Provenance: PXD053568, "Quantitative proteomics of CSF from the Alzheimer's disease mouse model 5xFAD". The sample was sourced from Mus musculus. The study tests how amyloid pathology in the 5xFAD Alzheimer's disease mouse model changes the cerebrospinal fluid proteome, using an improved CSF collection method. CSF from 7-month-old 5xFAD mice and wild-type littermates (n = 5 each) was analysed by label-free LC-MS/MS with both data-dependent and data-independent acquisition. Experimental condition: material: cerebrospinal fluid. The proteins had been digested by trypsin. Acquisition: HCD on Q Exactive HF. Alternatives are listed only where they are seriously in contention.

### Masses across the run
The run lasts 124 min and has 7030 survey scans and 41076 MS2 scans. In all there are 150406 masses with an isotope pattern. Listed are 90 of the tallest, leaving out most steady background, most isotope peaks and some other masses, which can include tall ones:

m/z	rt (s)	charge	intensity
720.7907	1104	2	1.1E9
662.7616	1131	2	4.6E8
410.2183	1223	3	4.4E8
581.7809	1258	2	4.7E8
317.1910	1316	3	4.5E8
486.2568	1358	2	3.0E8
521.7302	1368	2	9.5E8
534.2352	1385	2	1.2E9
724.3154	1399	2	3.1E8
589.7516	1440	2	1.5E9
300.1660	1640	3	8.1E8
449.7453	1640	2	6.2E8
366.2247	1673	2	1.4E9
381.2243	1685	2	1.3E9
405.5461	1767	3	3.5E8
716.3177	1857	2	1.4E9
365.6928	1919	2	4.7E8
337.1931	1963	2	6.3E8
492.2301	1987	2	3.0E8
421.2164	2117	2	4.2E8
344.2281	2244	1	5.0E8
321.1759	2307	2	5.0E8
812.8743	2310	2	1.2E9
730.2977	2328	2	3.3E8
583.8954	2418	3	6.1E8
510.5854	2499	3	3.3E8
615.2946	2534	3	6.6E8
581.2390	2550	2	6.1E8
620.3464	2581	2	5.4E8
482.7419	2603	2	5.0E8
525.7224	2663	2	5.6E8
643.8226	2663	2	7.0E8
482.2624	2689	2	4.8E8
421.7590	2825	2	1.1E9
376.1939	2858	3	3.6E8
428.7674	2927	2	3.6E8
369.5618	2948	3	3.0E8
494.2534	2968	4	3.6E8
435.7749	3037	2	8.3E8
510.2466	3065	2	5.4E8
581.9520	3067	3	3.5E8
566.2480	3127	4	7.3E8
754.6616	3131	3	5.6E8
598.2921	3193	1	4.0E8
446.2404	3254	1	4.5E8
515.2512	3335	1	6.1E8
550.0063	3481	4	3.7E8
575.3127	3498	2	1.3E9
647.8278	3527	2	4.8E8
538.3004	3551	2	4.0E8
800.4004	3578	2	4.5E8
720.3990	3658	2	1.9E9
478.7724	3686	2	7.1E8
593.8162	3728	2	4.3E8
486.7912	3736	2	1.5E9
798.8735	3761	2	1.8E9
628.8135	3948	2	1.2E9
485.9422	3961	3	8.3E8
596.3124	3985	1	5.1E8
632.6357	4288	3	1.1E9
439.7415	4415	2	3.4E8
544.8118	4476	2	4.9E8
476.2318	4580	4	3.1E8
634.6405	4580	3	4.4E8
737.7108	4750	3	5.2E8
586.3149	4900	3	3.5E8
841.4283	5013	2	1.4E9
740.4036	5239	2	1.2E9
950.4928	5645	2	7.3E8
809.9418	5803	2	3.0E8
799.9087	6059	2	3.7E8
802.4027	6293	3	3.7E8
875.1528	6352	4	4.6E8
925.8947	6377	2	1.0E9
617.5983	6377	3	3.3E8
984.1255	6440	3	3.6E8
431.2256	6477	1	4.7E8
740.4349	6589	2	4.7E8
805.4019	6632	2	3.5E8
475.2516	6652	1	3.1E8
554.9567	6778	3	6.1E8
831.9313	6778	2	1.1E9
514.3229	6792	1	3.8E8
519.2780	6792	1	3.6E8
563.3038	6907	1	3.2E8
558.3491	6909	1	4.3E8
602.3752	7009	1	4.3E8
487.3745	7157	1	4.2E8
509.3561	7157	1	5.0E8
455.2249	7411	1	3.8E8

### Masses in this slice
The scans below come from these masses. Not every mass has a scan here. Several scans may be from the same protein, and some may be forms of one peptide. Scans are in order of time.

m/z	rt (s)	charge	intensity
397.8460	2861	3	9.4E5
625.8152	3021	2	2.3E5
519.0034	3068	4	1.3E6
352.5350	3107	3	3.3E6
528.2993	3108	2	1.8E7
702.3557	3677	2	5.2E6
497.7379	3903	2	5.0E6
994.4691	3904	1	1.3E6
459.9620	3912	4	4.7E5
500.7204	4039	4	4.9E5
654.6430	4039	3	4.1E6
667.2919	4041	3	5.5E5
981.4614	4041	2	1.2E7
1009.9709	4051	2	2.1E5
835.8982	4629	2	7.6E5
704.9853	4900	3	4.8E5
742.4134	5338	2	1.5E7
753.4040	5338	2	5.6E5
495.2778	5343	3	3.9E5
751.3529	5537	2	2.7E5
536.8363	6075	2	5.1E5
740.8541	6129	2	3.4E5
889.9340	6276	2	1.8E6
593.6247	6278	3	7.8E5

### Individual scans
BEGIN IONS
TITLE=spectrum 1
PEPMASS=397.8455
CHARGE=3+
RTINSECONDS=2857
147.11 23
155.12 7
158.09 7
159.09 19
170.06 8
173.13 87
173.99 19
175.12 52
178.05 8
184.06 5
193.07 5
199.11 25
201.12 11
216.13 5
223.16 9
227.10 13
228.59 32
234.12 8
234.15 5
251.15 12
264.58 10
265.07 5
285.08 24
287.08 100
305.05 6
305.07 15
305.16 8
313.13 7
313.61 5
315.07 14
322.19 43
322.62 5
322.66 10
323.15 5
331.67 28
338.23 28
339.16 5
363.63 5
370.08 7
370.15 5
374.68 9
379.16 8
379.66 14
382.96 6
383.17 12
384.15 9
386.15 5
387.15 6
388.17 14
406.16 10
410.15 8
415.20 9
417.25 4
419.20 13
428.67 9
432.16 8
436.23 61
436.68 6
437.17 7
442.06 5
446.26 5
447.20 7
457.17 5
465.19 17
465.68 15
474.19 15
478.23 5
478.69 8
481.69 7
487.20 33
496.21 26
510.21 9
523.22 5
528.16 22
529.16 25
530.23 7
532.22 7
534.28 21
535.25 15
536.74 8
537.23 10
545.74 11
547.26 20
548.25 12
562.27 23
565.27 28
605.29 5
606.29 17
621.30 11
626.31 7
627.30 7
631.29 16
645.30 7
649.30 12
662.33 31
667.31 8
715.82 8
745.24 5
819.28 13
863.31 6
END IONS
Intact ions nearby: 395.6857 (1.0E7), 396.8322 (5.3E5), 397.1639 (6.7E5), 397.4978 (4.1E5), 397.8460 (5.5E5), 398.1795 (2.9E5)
Top candidate: no confident match

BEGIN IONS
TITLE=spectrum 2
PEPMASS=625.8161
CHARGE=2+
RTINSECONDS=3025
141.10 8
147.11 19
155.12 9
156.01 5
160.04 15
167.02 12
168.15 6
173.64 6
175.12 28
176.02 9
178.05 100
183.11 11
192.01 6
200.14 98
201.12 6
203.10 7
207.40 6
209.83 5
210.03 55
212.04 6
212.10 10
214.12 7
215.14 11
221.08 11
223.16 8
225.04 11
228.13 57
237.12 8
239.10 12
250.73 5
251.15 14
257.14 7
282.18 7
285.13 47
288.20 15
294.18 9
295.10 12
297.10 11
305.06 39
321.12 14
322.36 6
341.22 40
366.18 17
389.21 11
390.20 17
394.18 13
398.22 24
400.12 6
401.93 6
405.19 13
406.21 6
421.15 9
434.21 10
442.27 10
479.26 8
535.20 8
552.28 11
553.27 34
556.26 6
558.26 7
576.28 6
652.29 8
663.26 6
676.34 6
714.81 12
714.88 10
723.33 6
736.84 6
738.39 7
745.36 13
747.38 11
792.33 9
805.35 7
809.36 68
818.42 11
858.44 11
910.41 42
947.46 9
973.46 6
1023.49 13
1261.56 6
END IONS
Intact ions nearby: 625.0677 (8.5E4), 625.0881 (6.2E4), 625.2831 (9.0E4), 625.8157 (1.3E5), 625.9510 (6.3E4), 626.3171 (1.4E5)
Top candidate: NLLTPC[Carbamidomethyl]YNQK (prob. 99%)
Source protein: Beta-hexosaminidase subunit beta (Hexb, P20060)
Fragment annotation: 147.11 (y1+), 200.14 (a2+), 228.13 (b2+), 341.22 (b3+), 389.21 (y3+), 405.19 (y6++), 421.15 (internal PC[Carbamidomethyl]Y), 442.27 (b4+), 535.20 (internal PC[Carbamidomethyl]YN), 552.28 (y4+), 663.26 (internal PC[Carbamidomethyl]YNQ), 792.33 (y6-NH3+), 809.36 (y6+), 910.41 (y7+), 1023.49 (y8+)

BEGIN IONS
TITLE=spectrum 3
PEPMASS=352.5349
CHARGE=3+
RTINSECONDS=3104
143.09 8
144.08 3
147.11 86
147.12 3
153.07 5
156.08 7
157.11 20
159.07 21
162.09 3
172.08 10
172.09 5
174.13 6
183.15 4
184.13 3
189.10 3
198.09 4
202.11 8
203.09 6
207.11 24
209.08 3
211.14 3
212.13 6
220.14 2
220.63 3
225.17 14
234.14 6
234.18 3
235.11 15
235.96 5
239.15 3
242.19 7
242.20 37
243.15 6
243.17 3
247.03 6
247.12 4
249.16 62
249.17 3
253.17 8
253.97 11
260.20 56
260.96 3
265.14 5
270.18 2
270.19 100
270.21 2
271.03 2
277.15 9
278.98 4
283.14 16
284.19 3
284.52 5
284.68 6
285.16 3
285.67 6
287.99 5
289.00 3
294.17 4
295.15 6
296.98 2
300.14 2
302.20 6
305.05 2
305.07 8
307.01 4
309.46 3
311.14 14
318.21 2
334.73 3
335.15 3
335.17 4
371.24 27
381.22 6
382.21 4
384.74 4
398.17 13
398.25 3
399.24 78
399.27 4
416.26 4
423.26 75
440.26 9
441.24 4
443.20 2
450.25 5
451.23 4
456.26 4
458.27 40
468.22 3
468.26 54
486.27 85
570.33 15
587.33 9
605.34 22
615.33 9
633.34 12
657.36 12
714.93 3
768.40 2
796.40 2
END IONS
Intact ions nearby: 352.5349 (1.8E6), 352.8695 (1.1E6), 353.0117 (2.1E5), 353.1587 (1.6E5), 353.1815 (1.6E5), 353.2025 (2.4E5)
Top candidate: RLESFYIK (prob. 99%)
Source protein: Beta-hexosaminidase subunit beta (Hexb, P20060)
Fragment annotation: 147.11 (y1+), 207.11 (internal SF-CO), 212.13 (y3++), 235.11 (internal SF), 242.19 (y2-H2O+), 242.20 (a2+), 243.17 (y2-NH3+), 253.17 (b2-NH3+), 260.20 (y2+), 270.19 (b2+), 277.15 (y4-NH3++), 283.14 (internal FY-CO), 285.67 (y4++), 311.14 (internal FY), 371.24 (a3+), 381.22 (b3-H2O+), 382.21 (b3-NH3+), 398.17 (internal SFY), 399.24 (b3+), 423.26 (y3+), 441.24 (y7-H2O++), 450.25 (y7++), 458.27 (a4+), 468.26 (b4-H2O+), 486.27 (b4+), 570.33 (y4+), 605.34 (a5+), 615.33 (b5-H2O+), 633.34 (b5+), 657.36 (y5+), 768.40 (a6+), 796.40 (b6+)

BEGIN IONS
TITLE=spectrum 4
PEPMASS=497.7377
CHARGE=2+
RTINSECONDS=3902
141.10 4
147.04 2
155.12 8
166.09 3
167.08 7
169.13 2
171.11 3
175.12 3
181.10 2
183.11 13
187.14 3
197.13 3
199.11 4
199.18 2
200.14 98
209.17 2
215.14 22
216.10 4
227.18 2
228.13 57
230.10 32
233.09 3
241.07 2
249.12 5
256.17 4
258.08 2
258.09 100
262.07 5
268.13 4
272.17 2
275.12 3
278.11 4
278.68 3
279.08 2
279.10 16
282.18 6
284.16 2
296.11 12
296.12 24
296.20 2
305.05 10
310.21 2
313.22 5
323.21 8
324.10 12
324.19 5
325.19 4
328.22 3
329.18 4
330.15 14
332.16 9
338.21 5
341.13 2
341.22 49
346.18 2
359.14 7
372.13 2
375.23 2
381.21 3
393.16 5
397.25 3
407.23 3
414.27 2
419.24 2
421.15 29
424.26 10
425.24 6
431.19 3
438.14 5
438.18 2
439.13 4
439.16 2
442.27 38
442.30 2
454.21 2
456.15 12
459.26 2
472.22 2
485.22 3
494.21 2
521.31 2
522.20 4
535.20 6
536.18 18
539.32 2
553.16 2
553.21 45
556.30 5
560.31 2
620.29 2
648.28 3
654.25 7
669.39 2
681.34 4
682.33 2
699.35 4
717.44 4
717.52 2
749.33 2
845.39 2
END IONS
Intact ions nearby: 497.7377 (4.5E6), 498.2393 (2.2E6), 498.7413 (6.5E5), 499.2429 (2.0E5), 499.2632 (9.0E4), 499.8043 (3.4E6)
Compared with scan 2, the neutral mass is about 256.16 Da lighter. Recurring here: scan 2's b2+, b3+ and b4+. Moved by the same mass: scan 2's y4+ to 296.12 (y2+ here), y6+ to 553.21 (y4+ here), y7+ to 654.25 (y5+ here).
Top candidate: NLLTPC[Carbamidomethyl]YN (prob. 99%)
Source protein: Beta-hexosaminidase subunit beta (Hexb, P20060)
Fragment annotation: 171.11 (internal TP-CO), 181.10 (internal TP-H2O), 187.14 (internal LT-CO), 197.13 (internal LT-H2O), 199.11 (internal TP), 199.18 (internal LL-CO), 200.14 (a2+), 215.14 (internal LT), 227.18 (internal LL), 228.13 (b2+), 230.10 (internal PC[Carbamidomethyl]-CO), 258.09 (internal PC[Carbamidomethyl]), 278.11 (y2-H2O+), 279.10 (y2-NH3+), 296.11 (internal C[Carbamidomethyl]Y-CO), 296.12 (y2+), 310.21 (internal LLT-H2O), 313.22 (a3+), 323.21 (b3-H2O+), 324.10 (internal C[Carbamidomethyl]Y), 324.19 (b3-NH3+), 328.22 (internal LLT), 341.13 (internal TPC[Carbamidomethyl]-H2O), 341.22 (b3+), 359.14 (internal TPC[Carbamidomethyl]), 414.27 (a4+), 421.15 (internal PC[Carbamidomethyl]Y), 424.26 (b4-H2O+), 425.24 (b4-NH3+), 438.14 (y3-H2O+), 439.13 (y3-NH3+), 442.27 (b4+), 456.15 (y3+), 472.22 (internal LTPC[Carbamidomethyl]), 521.31 (b5-H2O+), 522.20 (internal TPC[Carbamidomethyl]Y), 535.20 (y4-H2O+), 536.18 (y4-NH3+), 539.32 (b5+), 553.21 (y4+), 654.25 (y5+), 681.34 (b6-H2O+), 699.35 (b6+), 749.33 (y6-H2O+), 845.39 (b7-NH3+)

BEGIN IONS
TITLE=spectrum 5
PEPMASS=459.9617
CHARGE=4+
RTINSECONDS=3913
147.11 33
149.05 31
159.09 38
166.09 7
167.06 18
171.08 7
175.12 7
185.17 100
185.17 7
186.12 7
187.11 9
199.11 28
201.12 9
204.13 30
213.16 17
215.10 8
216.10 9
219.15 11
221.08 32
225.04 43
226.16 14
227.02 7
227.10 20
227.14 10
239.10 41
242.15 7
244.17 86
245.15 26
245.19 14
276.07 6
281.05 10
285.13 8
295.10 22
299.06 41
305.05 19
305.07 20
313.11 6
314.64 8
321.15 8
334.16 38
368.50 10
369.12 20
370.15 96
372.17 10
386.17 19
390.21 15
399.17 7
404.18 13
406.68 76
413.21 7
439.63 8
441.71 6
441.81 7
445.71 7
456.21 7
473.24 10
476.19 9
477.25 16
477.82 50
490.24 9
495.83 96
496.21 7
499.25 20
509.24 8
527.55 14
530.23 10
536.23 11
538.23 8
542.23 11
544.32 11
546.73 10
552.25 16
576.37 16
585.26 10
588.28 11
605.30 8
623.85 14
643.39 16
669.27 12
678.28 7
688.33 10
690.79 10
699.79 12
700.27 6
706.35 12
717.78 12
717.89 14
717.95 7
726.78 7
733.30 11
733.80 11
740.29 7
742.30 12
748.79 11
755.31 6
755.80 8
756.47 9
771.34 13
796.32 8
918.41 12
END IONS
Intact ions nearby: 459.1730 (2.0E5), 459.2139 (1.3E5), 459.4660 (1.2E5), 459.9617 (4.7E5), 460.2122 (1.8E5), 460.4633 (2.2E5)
Top candidate: VIPEFDTPGHTQSWGK and a calcium ion in place of two protons (+37.947 Da), position not fixed by the fragments (prob. 90%)
Source protein: Beta-hexosaminidase subunit beta (Hexb, P20060)
Fragment annotation: 147.11 (y1+), 159.09 (Imm-W), 185.17 (a2+), 186.12 (y2-H2O+), 187.11 (y2-NH3+), 204.13 (y2+), 213.16 (b2+), 390.21 (y3+), 413.21 (y7-H2O++), 441.71 (y8-H2O++), 477.25 (y4+), 490.24 (y9-H2O++), 499.25 (y9++), 542.23 (y14+++), 588.28 (y5-NH3+), 605.30 (y5+), 690.79 (y12-H2O++), 699.79 (y12++), 706.35 (y6+), 755.31 (y13-H2O++), 755.80 (y13-NH3++)

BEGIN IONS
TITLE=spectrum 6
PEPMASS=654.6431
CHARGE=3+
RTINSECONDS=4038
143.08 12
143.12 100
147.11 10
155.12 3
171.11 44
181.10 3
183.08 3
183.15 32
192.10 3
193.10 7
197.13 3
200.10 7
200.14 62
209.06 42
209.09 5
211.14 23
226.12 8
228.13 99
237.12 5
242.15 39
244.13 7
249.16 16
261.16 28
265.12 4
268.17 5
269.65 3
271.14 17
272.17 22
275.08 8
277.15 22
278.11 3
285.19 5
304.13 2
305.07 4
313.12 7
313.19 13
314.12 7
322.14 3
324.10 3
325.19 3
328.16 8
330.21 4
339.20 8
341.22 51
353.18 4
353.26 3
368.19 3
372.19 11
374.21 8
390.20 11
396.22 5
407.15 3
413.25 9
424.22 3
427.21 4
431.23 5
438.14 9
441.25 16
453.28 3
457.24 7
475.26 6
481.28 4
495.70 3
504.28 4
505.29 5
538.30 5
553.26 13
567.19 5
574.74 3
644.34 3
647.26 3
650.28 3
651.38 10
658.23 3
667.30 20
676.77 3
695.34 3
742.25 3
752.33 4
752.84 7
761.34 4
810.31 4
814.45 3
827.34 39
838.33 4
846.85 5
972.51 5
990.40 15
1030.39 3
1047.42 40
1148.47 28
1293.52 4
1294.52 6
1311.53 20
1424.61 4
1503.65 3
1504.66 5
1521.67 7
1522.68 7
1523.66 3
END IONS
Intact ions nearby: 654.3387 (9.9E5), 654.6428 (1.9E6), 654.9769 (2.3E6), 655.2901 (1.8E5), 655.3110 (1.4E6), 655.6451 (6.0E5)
Top candidate: GIAAQPLYTGYC[Carbamidomethyl]NYENK (prob. 99%)
Source protein: Beta-hexosaminidase subunit beta (Hexb, P20060)
Fragment annotation: 143.08 (internal AA), 143.12 (a2+), 147.11 (y1+), 171.11 (b2+), 183.15 (internal PL-CO), 200.10 (internal AQ), 211.14 (internal PL), 226.12 (internal QP), 237.12 (internal YT-CO), 242.15 (b3+), 244.13 (y2-NH3+), 249.16 (internal LY-CO), 261.16 (y2+), 265.12 (internal YT), 271.14 (internal AAQ), 275.08 (internal C[Carbamidomethyl]N), 277.15 (internal LY), 278.11 (internal NY), 285.19 (a4+), 304.13 (internal YTG-H2O), 313.19 (b4+), 322.14 (internal YTG), 324.10 (internal YC[Carbamidomethyl]), 339.20 (internal QPL), 368.19 (internal AAQP), 372.19 (y3-H2O+), 374.21 (internal PLY), 390.20 (y3+), 407.15 (internal NYE), 413.25 (a5+), 424.22 (b5-NH3+), 438.14 (internal YC[Carbamidomethyl]N), 441.25 (b5+), 475.26 (internal PLYT), 495.70 (y7++), 538.30 (b6+), 553.26 (y4+), 567.19 (internal C[Carbamidomethyl]NYE), 574.74 (y9++), 647.26 (y10-H2O++), 650.28 (y5-NH3+), 651.38 (b7+), 667.30 (y5+), 695.34 (internal PLYTGY), 752.33 (y12-H2O++), 752.84 (y12-H2O++ M+1), 761.34 (y12++), 810.31 (y6-NH3+), 814.45 (b8+), 827.34 (y6+), 972.51 (b10+), 990.40 (y7+), 1030.39 (y8-NH3+), 1047.42 (y8+), 1148.47 (y9+), 1293.52 (y10-H2O+), 1294.52 (y10-NH3+), 1311.53 (y10+), 1424.61 (y11+), 1503.65 (y12-H2O+), 1504.66 (y12-NH3+), 1521.67 (y12+), 1522.68 (y12+ M+1)

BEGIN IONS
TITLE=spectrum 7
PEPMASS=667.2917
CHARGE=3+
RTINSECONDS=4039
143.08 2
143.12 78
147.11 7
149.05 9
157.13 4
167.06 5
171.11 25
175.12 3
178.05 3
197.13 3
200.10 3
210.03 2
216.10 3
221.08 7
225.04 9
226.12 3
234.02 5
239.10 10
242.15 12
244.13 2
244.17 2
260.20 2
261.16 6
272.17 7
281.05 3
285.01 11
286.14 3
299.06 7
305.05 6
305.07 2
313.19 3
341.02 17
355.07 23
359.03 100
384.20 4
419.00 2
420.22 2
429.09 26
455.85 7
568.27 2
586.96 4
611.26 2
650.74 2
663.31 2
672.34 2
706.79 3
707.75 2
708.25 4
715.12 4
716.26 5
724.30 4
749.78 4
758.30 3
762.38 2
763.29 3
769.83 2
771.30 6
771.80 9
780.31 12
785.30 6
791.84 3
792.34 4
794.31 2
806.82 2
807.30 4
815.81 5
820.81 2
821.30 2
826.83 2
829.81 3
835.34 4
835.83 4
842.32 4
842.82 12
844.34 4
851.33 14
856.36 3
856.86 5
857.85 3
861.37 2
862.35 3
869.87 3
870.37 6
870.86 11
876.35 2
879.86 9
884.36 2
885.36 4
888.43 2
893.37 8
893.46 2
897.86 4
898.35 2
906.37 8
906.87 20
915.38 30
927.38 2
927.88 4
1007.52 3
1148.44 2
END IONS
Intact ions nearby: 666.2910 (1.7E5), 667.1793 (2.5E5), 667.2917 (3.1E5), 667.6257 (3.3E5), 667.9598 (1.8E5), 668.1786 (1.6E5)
Top candidate: GIAAQPLYTGYC[Carbamidomethyl]NYENK and a calcium ion in place of two protons (+37.947 Da), position not fixed by the fragments (prob. 35%)
Source protein: Beta-hexosaminidase subunit beta (Hexb, P20060), if the peptide is right
Fragment annotation: 143.12 (a2+), 147.11 (y1+), 171.11 (b2+), 242.15 (b3+), 244.13 (y2-NH3+), 261.16 (y2+), 313.19 (b4+), 771.30 (y12-H2O++), 771.80 (y12-NH3++), 780.31 (y12++), 835.34 (y13-H2O++), 835.83 (y13-NH3++), 844.34 (y13++), 870.86 (y14-H2O++), 879.86 (y14++), 906.37 (y15-H2O++), 906.87 (y15-NH3++), 915.38 (y15++)

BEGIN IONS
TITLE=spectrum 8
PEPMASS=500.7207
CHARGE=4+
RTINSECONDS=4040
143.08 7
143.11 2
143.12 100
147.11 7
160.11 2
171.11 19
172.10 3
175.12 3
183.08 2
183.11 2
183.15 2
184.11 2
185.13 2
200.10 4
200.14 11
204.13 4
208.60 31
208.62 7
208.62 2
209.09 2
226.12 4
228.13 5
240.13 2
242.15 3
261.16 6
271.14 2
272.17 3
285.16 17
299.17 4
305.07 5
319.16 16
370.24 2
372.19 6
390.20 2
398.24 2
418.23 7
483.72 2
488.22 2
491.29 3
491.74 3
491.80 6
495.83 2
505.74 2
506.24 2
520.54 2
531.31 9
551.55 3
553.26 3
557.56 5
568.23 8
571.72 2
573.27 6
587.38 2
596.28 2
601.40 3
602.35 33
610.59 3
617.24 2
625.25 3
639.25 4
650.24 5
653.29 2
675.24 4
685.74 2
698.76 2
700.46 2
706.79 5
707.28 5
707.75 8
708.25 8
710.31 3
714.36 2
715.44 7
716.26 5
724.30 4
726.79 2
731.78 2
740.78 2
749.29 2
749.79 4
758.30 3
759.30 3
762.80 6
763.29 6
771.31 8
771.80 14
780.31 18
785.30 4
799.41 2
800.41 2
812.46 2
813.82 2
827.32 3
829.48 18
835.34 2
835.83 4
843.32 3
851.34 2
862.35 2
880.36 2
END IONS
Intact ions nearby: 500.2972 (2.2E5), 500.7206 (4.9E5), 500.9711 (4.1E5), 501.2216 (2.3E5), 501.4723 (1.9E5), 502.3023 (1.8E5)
Top candidate: not identified

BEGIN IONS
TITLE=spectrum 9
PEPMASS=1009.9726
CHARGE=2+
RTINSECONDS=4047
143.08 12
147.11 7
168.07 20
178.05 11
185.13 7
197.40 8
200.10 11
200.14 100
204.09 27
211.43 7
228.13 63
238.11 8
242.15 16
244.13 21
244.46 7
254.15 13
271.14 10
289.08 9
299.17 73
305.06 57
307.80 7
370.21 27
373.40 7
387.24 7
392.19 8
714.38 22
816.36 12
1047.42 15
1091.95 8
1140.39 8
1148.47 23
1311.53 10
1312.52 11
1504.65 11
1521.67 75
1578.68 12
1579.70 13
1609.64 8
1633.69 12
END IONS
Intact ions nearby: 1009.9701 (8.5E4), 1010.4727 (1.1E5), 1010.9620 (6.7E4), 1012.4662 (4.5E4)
Compared with scan 6, the neutral mass is about 57.02 Da heavier. Recurring here: scan 6's y1+, y8+, y9+, y10+ and y12+. Moved by the same mass: scan 6's b2+ to 228.13, b3+ to 299.17, b4+ to 370.21.
Top candidate: [Carbamidomethyl]-GIAAQPLYTGYC[Carbamidomethyl]NYENK (prob. 70%)
Source protein: Beta-hexosaminidase subunit beta (Hexb, P20060), if the peptide is right
Fragment annotation: 143.08 (internal AA), 147.11 (y1+), 185.13 (internal IA), 200.10 (internal AQ), 200.14 (a2+), 228.13 (b2+), 244.13 (y2-NH3+), 271.14 (internal AAQ), 299.17 (b3+), 370.21 (b4+), 816.36 (y13-H2O++), 1047.42 (y8+), 1148.47 (y9+), 1311.53 (y10+), 1504.65 (y12-NH3+), 1521.67 (y12+)

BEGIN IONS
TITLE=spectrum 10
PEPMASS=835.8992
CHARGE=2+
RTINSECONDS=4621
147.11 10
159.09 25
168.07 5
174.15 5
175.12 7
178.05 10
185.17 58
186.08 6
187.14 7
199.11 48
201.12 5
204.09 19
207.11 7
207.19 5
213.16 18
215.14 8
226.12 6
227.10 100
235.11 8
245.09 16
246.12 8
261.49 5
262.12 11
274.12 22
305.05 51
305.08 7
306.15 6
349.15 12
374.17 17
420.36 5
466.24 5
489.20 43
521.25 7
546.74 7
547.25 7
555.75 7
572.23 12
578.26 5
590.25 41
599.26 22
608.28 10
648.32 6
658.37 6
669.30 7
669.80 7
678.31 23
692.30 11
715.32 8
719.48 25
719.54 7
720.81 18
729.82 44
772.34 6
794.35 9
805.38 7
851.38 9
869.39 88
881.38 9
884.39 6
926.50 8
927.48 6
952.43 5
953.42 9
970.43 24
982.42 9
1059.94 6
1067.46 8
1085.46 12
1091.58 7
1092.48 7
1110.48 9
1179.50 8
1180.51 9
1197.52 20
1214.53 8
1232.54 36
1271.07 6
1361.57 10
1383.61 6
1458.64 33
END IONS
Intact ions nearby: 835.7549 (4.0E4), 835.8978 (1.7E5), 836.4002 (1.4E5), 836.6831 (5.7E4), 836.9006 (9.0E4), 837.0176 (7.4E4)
Top candidate: VIPEFDTPGHTQSWG (prob. 99%)
Source protein: Beta-hexosaminidase subunit beta (Hexb, P20060)
Fragment annotation: 159.09 (Imm-W), 185.17 (a2+), 213.16 (b2+), 262.12 (y2+), 349.15 (y3+), 374.17 (internal PEF), 489.20 (internal PEFD), 521.25 (internal PGHTQ), 578.26 (y5+), 608.28 (internal PGHTQS), 715.32 (y6+), 720.81 (y13-H2O++), 729.82 (y13++), 772.34 (y7+), 851.38 (y8-H2O+), 869.39 (y8+), 952.43 (y9-H2O+), 953.42 (y9-NH3+), 970.43 (y9+), 1067.46 (y10-H2O+), 1085.46 (y10+), 1214.53 (y11-H2O+), 1232.54 (y11+), 1361.57 (y12+), 1458.64 (y13+)

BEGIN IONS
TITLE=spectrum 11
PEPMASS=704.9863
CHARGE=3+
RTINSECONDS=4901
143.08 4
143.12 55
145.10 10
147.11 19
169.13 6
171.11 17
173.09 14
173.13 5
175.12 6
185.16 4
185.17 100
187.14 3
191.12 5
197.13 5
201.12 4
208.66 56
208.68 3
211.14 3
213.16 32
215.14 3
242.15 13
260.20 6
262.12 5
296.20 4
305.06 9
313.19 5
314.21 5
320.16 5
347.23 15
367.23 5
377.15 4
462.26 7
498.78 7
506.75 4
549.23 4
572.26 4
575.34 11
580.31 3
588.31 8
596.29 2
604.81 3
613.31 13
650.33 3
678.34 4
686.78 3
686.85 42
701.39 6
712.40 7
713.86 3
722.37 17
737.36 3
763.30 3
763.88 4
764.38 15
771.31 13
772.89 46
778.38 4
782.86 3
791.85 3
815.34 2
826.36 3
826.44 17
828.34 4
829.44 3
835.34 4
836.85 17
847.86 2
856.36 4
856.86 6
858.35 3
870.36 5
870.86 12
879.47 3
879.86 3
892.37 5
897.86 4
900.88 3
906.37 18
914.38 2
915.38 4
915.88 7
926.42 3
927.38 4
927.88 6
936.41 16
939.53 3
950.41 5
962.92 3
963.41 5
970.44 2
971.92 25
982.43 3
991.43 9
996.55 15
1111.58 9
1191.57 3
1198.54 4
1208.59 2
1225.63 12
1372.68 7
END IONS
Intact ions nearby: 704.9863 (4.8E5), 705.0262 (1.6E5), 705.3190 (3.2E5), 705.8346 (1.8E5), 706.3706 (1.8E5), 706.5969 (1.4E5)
Top candidate: not identified

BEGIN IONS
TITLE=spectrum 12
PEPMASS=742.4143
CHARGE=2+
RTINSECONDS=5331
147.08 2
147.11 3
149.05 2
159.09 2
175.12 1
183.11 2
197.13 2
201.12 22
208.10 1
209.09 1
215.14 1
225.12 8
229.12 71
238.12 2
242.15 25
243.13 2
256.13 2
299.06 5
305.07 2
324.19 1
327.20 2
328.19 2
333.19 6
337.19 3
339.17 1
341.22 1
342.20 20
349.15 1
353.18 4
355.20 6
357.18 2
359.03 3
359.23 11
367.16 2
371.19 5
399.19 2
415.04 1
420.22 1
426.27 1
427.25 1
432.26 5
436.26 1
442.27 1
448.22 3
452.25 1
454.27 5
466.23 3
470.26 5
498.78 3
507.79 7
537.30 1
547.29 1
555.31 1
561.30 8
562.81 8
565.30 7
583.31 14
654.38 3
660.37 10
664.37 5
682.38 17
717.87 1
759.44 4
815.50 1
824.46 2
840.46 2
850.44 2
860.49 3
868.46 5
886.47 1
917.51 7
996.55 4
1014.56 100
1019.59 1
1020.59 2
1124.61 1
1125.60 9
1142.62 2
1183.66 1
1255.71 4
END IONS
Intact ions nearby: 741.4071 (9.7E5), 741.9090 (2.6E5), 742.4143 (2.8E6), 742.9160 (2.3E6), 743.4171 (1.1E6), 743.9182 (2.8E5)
Top candidate: VELQPGTVVEVWK (prob. 99%)
Source protein: Beta-hexosaminidase subunit beta (Hexb, P20060)
Fragment annotation: 147.11 (y1+), 159.09 (Imm-W), 201.12 (a2+), 215.14 (internal EL-CO), 225.12 (internal EL-H2O), 229.12 (b2+), 238.12 (internal PGT-H2O), 242.15 (internal LQ), 243.13 (internal EL), 256.13 (internal PGT), 324.19 (b3-H2O+), 328.19 (internal VVE), 333.19 (y2+), 342.20 (b3+), 353.18 (internal ELQ-H2O), 355.20 (internal PGTV), 371.19 (internal ELQ), 427.25 (internal VVEV), 432.26 (y3+), 442.27 (a4+), 452.25 (b4-H2O+), 454.27 (internal PGTVV), 470.26 (b4+), 498.78 (y9-H2O++), 507.79 (y9++), 561.30 (y4+), 562.81 (y10-H2O++), 583.31 (internal PGTVVE), 660.37 (y5+), 759.44 (y6+), 860.49 (y7+), 917.51 (y8+), 996.55 (y9-H2O+), 1014.56 (y9+), 1124.61 (y10-H2O+), 1125.60 (y10-NH3+), 1142.62 (y10+), 1255.71 (y11+)

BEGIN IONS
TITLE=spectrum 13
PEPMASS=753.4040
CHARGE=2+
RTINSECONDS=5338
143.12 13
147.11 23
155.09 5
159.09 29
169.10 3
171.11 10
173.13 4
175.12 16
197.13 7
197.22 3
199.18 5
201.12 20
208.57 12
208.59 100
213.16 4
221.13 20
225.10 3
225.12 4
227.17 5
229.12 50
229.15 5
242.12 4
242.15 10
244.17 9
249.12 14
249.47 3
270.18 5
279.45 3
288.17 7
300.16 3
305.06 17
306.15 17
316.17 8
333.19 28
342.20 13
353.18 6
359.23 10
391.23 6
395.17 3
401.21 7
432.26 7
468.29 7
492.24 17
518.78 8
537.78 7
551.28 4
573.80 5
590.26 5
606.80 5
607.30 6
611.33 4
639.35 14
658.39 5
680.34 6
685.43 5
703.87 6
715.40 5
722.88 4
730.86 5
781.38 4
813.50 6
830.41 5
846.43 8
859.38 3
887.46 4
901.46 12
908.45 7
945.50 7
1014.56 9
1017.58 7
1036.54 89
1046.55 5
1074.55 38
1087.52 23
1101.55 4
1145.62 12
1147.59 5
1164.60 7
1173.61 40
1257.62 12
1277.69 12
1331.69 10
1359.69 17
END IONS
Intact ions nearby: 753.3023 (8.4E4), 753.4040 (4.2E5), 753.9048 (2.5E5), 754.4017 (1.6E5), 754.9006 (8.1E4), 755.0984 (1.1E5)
Top candidate: no confident match

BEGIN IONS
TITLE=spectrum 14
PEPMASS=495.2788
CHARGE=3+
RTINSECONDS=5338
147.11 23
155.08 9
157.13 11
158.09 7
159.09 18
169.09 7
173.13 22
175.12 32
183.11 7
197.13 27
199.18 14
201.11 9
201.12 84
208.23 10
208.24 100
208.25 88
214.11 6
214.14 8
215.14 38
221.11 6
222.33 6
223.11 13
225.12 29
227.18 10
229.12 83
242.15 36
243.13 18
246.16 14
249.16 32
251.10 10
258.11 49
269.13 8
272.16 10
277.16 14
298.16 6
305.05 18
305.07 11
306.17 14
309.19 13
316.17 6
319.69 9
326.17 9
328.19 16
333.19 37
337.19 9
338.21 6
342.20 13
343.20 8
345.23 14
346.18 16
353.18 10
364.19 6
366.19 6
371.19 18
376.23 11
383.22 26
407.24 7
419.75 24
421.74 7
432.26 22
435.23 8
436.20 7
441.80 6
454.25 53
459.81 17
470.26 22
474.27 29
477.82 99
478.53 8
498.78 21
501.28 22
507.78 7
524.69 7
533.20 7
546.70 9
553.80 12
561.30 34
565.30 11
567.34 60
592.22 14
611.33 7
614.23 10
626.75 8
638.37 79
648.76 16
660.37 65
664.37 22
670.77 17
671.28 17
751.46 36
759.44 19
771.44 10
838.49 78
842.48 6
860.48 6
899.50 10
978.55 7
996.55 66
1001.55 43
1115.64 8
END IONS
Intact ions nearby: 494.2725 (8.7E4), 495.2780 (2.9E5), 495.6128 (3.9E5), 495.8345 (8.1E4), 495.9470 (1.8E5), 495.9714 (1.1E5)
The same neutral mass as scan 12, in a different charge state and at about the same time. Shared peaks include that scan's y1+, y2+, y3+, y4+, y5+, y6+, y7+ and y9++.
Top candidate: VELQPGTVVEVWK (prob. 99%)
Source protein: Beta-hexosaminidase subunit beta (Hexb, P20060)
Fragment annotation: 147.11 (y1+), 159.09 (Imm-W), 201.12 (a2+), 229.12 (b2+), 316.17 (y2-NH3+), 328.19 (internal VVE), 333.19 (y2+), 342.20 (b3+), 353.18 (internal ELQ-H2O), 371.19 (internal ELQ), 421.74 (y7-H2O++), 432.26 (y3+), 470.26 (b4+), 498.78 (y9-H2O++), 507.78 (y9++), 561.30 (y4+), 660.37 (y5+), 759.44 (y6+), 842.48 (y7-H2O+), 860.48 (y7+), 899.50 (y8-H2O+), 996.55 (y9-H2O+)

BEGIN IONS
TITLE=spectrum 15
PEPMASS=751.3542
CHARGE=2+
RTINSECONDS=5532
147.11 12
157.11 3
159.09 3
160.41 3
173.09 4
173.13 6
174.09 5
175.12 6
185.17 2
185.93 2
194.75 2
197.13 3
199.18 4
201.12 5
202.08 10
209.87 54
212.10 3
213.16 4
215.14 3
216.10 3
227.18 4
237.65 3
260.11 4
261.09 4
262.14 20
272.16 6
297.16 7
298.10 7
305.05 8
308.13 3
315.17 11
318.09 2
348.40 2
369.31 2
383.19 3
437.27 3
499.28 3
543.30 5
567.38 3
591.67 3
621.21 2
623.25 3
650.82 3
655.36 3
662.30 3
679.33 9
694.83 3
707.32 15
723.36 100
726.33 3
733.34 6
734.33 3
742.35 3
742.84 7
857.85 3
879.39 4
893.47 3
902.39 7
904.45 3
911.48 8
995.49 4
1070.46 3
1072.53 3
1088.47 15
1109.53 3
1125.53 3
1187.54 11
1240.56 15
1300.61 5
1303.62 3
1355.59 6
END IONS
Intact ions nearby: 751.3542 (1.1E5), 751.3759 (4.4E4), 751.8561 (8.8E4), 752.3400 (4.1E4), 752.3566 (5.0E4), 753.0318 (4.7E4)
Top candidate: NSIVWQEVFDDK with a sodium ion in place of a proton (+21.982 Da) (unlocalised) (prob. 90%)
Source protein: Beta-hexosaminidase subunit beta (Hexb, P20060)
Fragment annotation: 147.11 (y1+), 159.09 (Imm-W), 174.09 (a2+), 202.08 (b2+), 262.14 (y2+), 297.16 (b3-H2O+), 315.17 (b3+), 650.82 (y10++), 742.35 (parent-H2O++), 742.84 (parent-NH3++), 879.39 (b7+), 902.39 (y7+), 1070.46 (y8-H2O+), 1088.47 (y8+), 1125.53 (b9+), 1187.54 (y9+), 1240.56 (b10+), 1300.61 (y10+), 1355.59 (b11+)

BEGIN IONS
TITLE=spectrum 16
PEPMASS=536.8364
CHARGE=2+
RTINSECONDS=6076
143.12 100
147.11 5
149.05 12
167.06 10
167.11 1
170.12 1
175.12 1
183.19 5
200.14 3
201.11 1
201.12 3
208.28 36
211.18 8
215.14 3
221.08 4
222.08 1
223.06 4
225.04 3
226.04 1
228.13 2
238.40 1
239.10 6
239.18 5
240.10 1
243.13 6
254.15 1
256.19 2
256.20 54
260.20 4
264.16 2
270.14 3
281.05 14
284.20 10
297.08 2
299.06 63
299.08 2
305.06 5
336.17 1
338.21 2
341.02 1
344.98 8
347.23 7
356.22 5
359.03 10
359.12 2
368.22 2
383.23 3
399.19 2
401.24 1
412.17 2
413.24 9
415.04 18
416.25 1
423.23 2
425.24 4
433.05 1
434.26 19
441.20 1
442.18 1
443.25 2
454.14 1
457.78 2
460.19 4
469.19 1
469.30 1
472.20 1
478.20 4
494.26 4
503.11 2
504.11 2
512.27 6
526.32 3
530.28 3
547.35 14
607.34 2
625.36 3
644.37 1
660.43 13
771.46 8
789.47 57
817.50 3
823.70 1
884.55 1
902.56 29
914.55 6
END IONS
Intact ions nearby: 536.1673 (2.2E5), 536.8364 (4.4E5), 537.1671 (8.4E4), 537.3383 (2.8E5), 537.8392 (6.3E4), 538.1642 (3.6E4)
Top candidate: [Carbamidomethyl]-ILEIISSLK (prob. 85%)
Source protein: Beta-hexosaminidase subunit beta (Hexb, P20060)
Fragment annotation: 143.12 (a1+), 147.11 (y1+), 201.12 (internal IS), 215.14 (internal LE-CO), 243.13 (internal LE), 256.20 (a2+), 260.20 (y2+), 284.20 (b2+), 338.21 (internal LEI-H2O), 347.23 (y3+), 356.22 (internal LEI), 401.24 (internal IISS), 413.24 (b3+), 416.25 (y4-H2O+), 434.26 (y4+), 443.25 (internal EIIS), 469.30 (internal LEII), 526.32 (b4+), 547.35 (y5+), 660.43 (y6+), 771.46 (y7-H2O+), 789.47 (y7+), 884.55 (y8-H2O+), 902.56 (y8+)

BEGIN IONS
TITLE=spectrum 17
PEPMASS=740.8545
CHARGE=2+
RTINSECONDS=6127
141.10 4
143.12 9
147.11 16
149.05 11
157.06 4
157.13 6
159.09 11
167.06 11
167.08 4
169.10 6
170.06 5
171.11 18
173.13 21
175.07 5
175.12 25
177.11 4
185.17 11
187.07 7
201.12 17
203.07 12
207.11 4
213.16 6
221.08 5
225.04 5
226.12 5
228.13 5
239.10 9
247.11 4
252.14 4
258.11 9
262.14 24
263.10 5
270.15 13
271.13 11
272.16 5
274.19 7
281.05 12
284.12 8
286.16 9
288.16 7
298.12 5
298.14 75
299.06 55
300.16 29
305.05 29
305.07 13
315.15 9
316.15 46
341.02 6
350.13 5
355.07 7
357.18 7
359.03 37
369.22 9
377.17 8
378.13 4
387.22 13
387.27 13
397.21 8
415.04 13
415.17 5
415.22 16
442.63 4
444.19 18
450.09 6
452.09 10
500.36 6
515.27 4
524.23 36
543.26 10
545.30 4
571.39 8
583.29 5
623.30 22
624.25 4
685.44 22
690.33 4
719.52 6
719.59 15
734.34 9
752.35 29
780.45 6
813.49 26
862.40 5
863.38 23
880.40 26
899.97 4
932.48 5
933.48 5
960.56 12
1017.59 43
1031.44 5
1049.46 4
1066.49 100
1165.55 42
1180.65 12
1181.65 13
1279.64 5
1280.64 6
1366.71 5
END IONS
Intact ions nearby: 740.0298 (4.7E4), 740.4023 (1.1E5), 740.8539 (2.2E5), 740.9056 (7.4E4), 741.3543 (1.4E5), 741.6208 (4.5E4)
Top candidate: N[Deamidated]SIVWQEVFDDK (prob. 99%)
Source protein: Beta-hexosaminidase subunit beta (Hexb, P20060)
Fragment annotation: 147.11 (y1+), 159.09 (Imm-W), 175.07 (a2+), 203.07 (b2+), 262.14 (y2+), 288.16 (a3+), 298.14 (b3-H2O+), 316.15 (b3+), 357.18 (internal QEV), 377.17 (y3+), 378.13 (internal FDD), 387.22 (a4+), 397.21 (b4-H2O+), 415.22 (b4+), 444.19 (internal WQE), 524.23 (y4+), 543.26 (internal VWQE), 623.30 (y5+), 734.34 (y6-H2O+), 752.35 (y6+), 862.40 (y7-H2O+), 863.38 (y7-NH3+), 880.40 (y7+), 1049.46 (y8-NH3+), 1066.49 (y8+), 1165.55 (y9+)

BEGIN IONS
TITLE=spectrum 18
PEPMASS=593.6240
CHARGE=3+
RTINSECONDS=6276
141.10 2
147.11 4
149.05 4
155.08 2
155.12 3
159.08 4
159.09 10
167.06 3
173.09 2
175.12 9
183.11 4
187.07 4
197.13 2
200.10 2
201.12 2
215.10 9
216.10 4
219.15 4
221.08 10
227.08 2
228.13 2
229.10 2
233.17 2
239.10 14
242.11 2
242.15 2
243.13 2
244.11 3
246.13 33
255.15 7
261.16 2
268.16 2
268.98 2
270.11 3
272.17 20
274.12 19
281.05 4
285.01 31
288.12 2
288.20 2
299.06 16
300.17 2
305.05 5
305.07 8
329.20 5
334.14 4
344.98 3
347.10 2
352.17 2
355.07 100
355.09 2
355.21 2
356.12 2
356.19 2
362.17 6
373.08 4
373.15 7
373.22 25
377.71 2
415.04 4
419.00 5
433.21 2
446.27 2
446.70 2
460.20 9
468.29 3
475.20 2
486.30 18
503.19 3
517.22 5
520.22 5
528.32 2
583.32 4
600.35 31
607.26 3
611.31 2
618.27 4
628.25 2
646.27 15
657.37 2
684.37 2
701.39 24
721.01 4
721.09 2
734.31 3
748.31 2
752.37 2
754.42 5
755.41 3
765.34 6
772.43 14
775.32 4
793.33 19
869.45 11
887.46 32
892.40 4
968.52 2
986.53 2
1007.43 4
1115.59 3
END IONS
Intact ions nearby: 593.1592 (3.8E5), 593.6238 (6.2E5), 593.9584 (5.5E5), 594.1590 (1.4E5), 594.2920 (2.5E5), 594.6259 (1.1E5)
Top candidate: C[Carbamidomethyl]LWGEFVDATNLTPR (prob. 99%)
Source protein: Beta-hexosaminidase subunit beta (Hexb, P20060)
Fragment annotation: 155.08 (internal AT-H2O), 159.08 (internal GE-CO), 159.09 (Imm-W), 173.09 (internal AT), 175.12 (y1+), 187.07 (internal GE), 215.10 (internal VD), 216.10 (internal TN), 228.13 (internal NL), 244.11 (internal WG), 246.13 (a2+), 255.15 (y2-NH3+), 270.11 (internal DAT-H2O), 272.17 (y2+), 274.12 (b2+), 288.12 (internal DAT), 300.17 (internal LW), 334.14 (internal GEF), 355.21 (y3-H2O+), 356.19 (y3-NH3+), 362.17 (internal FVD), 373.15 (internal WGE), 373.22 (y3+), 377.71 (y7-H2O++), 433.21 (internal GEFV), 460.20 (b3+), 468.29 (y4-H2O+), 486.30 (y4+), 517.22 (b4+), 520.22 (internal WGEF), 583.32 (y5-NH3+), 600.35 (y5+), 618.27 (a5+), 628.25 (b5-H2O+), 646.27 (b5+), 684.37 (y6-NH3+), 701.39 (y6+), 754.42 (y7-H2O+), 755.41 (y7-NH3+), 765.34 (a6+), 772.43 (y7+), 775.32 (b6-H2O+), 793.33 (b6+), 869.45 (y8-H2O+), 887.46 (y8+), 892.40 (b7+), 968.52 (y9-H2O+), 986.53 (y9+), 1007.43 (b8+), 1115.59 (y10-H2O+)

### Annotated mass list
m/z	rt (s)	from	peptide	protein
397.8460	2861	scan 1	unassigned	-
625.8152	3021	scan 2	NLLTPC[Carbamidomethyl]YNQK	Hexb
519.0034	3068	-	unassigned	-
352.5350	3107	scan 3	RLESFYIK	Hexb
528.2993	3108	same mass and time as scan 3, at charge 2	RLESFYIK	Hexb
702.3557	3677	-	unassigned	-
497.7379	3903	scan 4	NLLTPC[Carbamidomethyl]YN	Hexb
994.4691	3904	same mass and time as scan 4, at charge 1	NLLTPC[Carbamidomethyl]YN	Hexb
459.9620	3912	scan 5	VIPEFDTPGHTQSWGK, carrying a calcium ion in place of two protons (+37.947 Da) at an undetermined site	Hexb
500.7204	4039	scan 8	unassigned	-
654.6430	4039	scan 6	GIAAQPLYTGYC[Carbamidomethyl]NYENK	Hexb
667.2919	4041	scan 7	GIAAQPLYTGYC[Carbamidomethyl]NYENK, carrying a calcium ion in place of two protons (+37.947 Da) at an undetermined site (only a guess)	Hexb, if the peptide is right
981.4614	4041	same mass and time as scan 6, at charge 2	GIAAQPLYTGYC[Carbamidomethyl]NYENK	Hexb
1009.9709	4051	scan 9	[Carbamidomethyl]-GIAAQPLYTGYC[Carbamidomethyl]NYENK (uncertain)	Hexb, if the peptide is right
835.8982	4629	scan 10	VIPEFDTPGHTQSWG	Hexb
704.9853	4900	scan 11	unassigned	-
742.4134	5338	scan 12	VELQPGTVVEVWK	Hexb
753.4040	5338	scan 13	unassigned	-
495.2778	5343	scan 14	VELQPGTVVEVWK	Hexb
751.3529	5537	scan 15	NSIVWQEVFDDK plus a sodium ion in place of a proton (+21.982 Da), site not determined	Hexb
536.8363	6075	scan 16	[Carbamidomethyl]-ILEIISSLK	Hexb
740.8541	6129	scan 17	N[Deamidated]SIVWQEVFDDK	Hexb
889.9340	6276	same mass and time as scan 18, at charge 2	C[Carbamidomethyl]LWGEFVDATNLTPR	Hexb
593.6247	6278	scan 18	C[Carbamidomethyl]LWGEFVDATNLTPR	Hexb

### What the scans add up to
- Scans 2, 3, 4, 5, 6, 10, 12, 14, 15, 16, 17 and 18: 10 peptides of Beta-hexosaminidase subunit beta (Hexb, P20060). These scans cover residues 264-279, 283-292, 361-368, 370-378, 380-404, 466-480 and 519-535 of its 536 residues. Scans 7 and 9 may belong here too.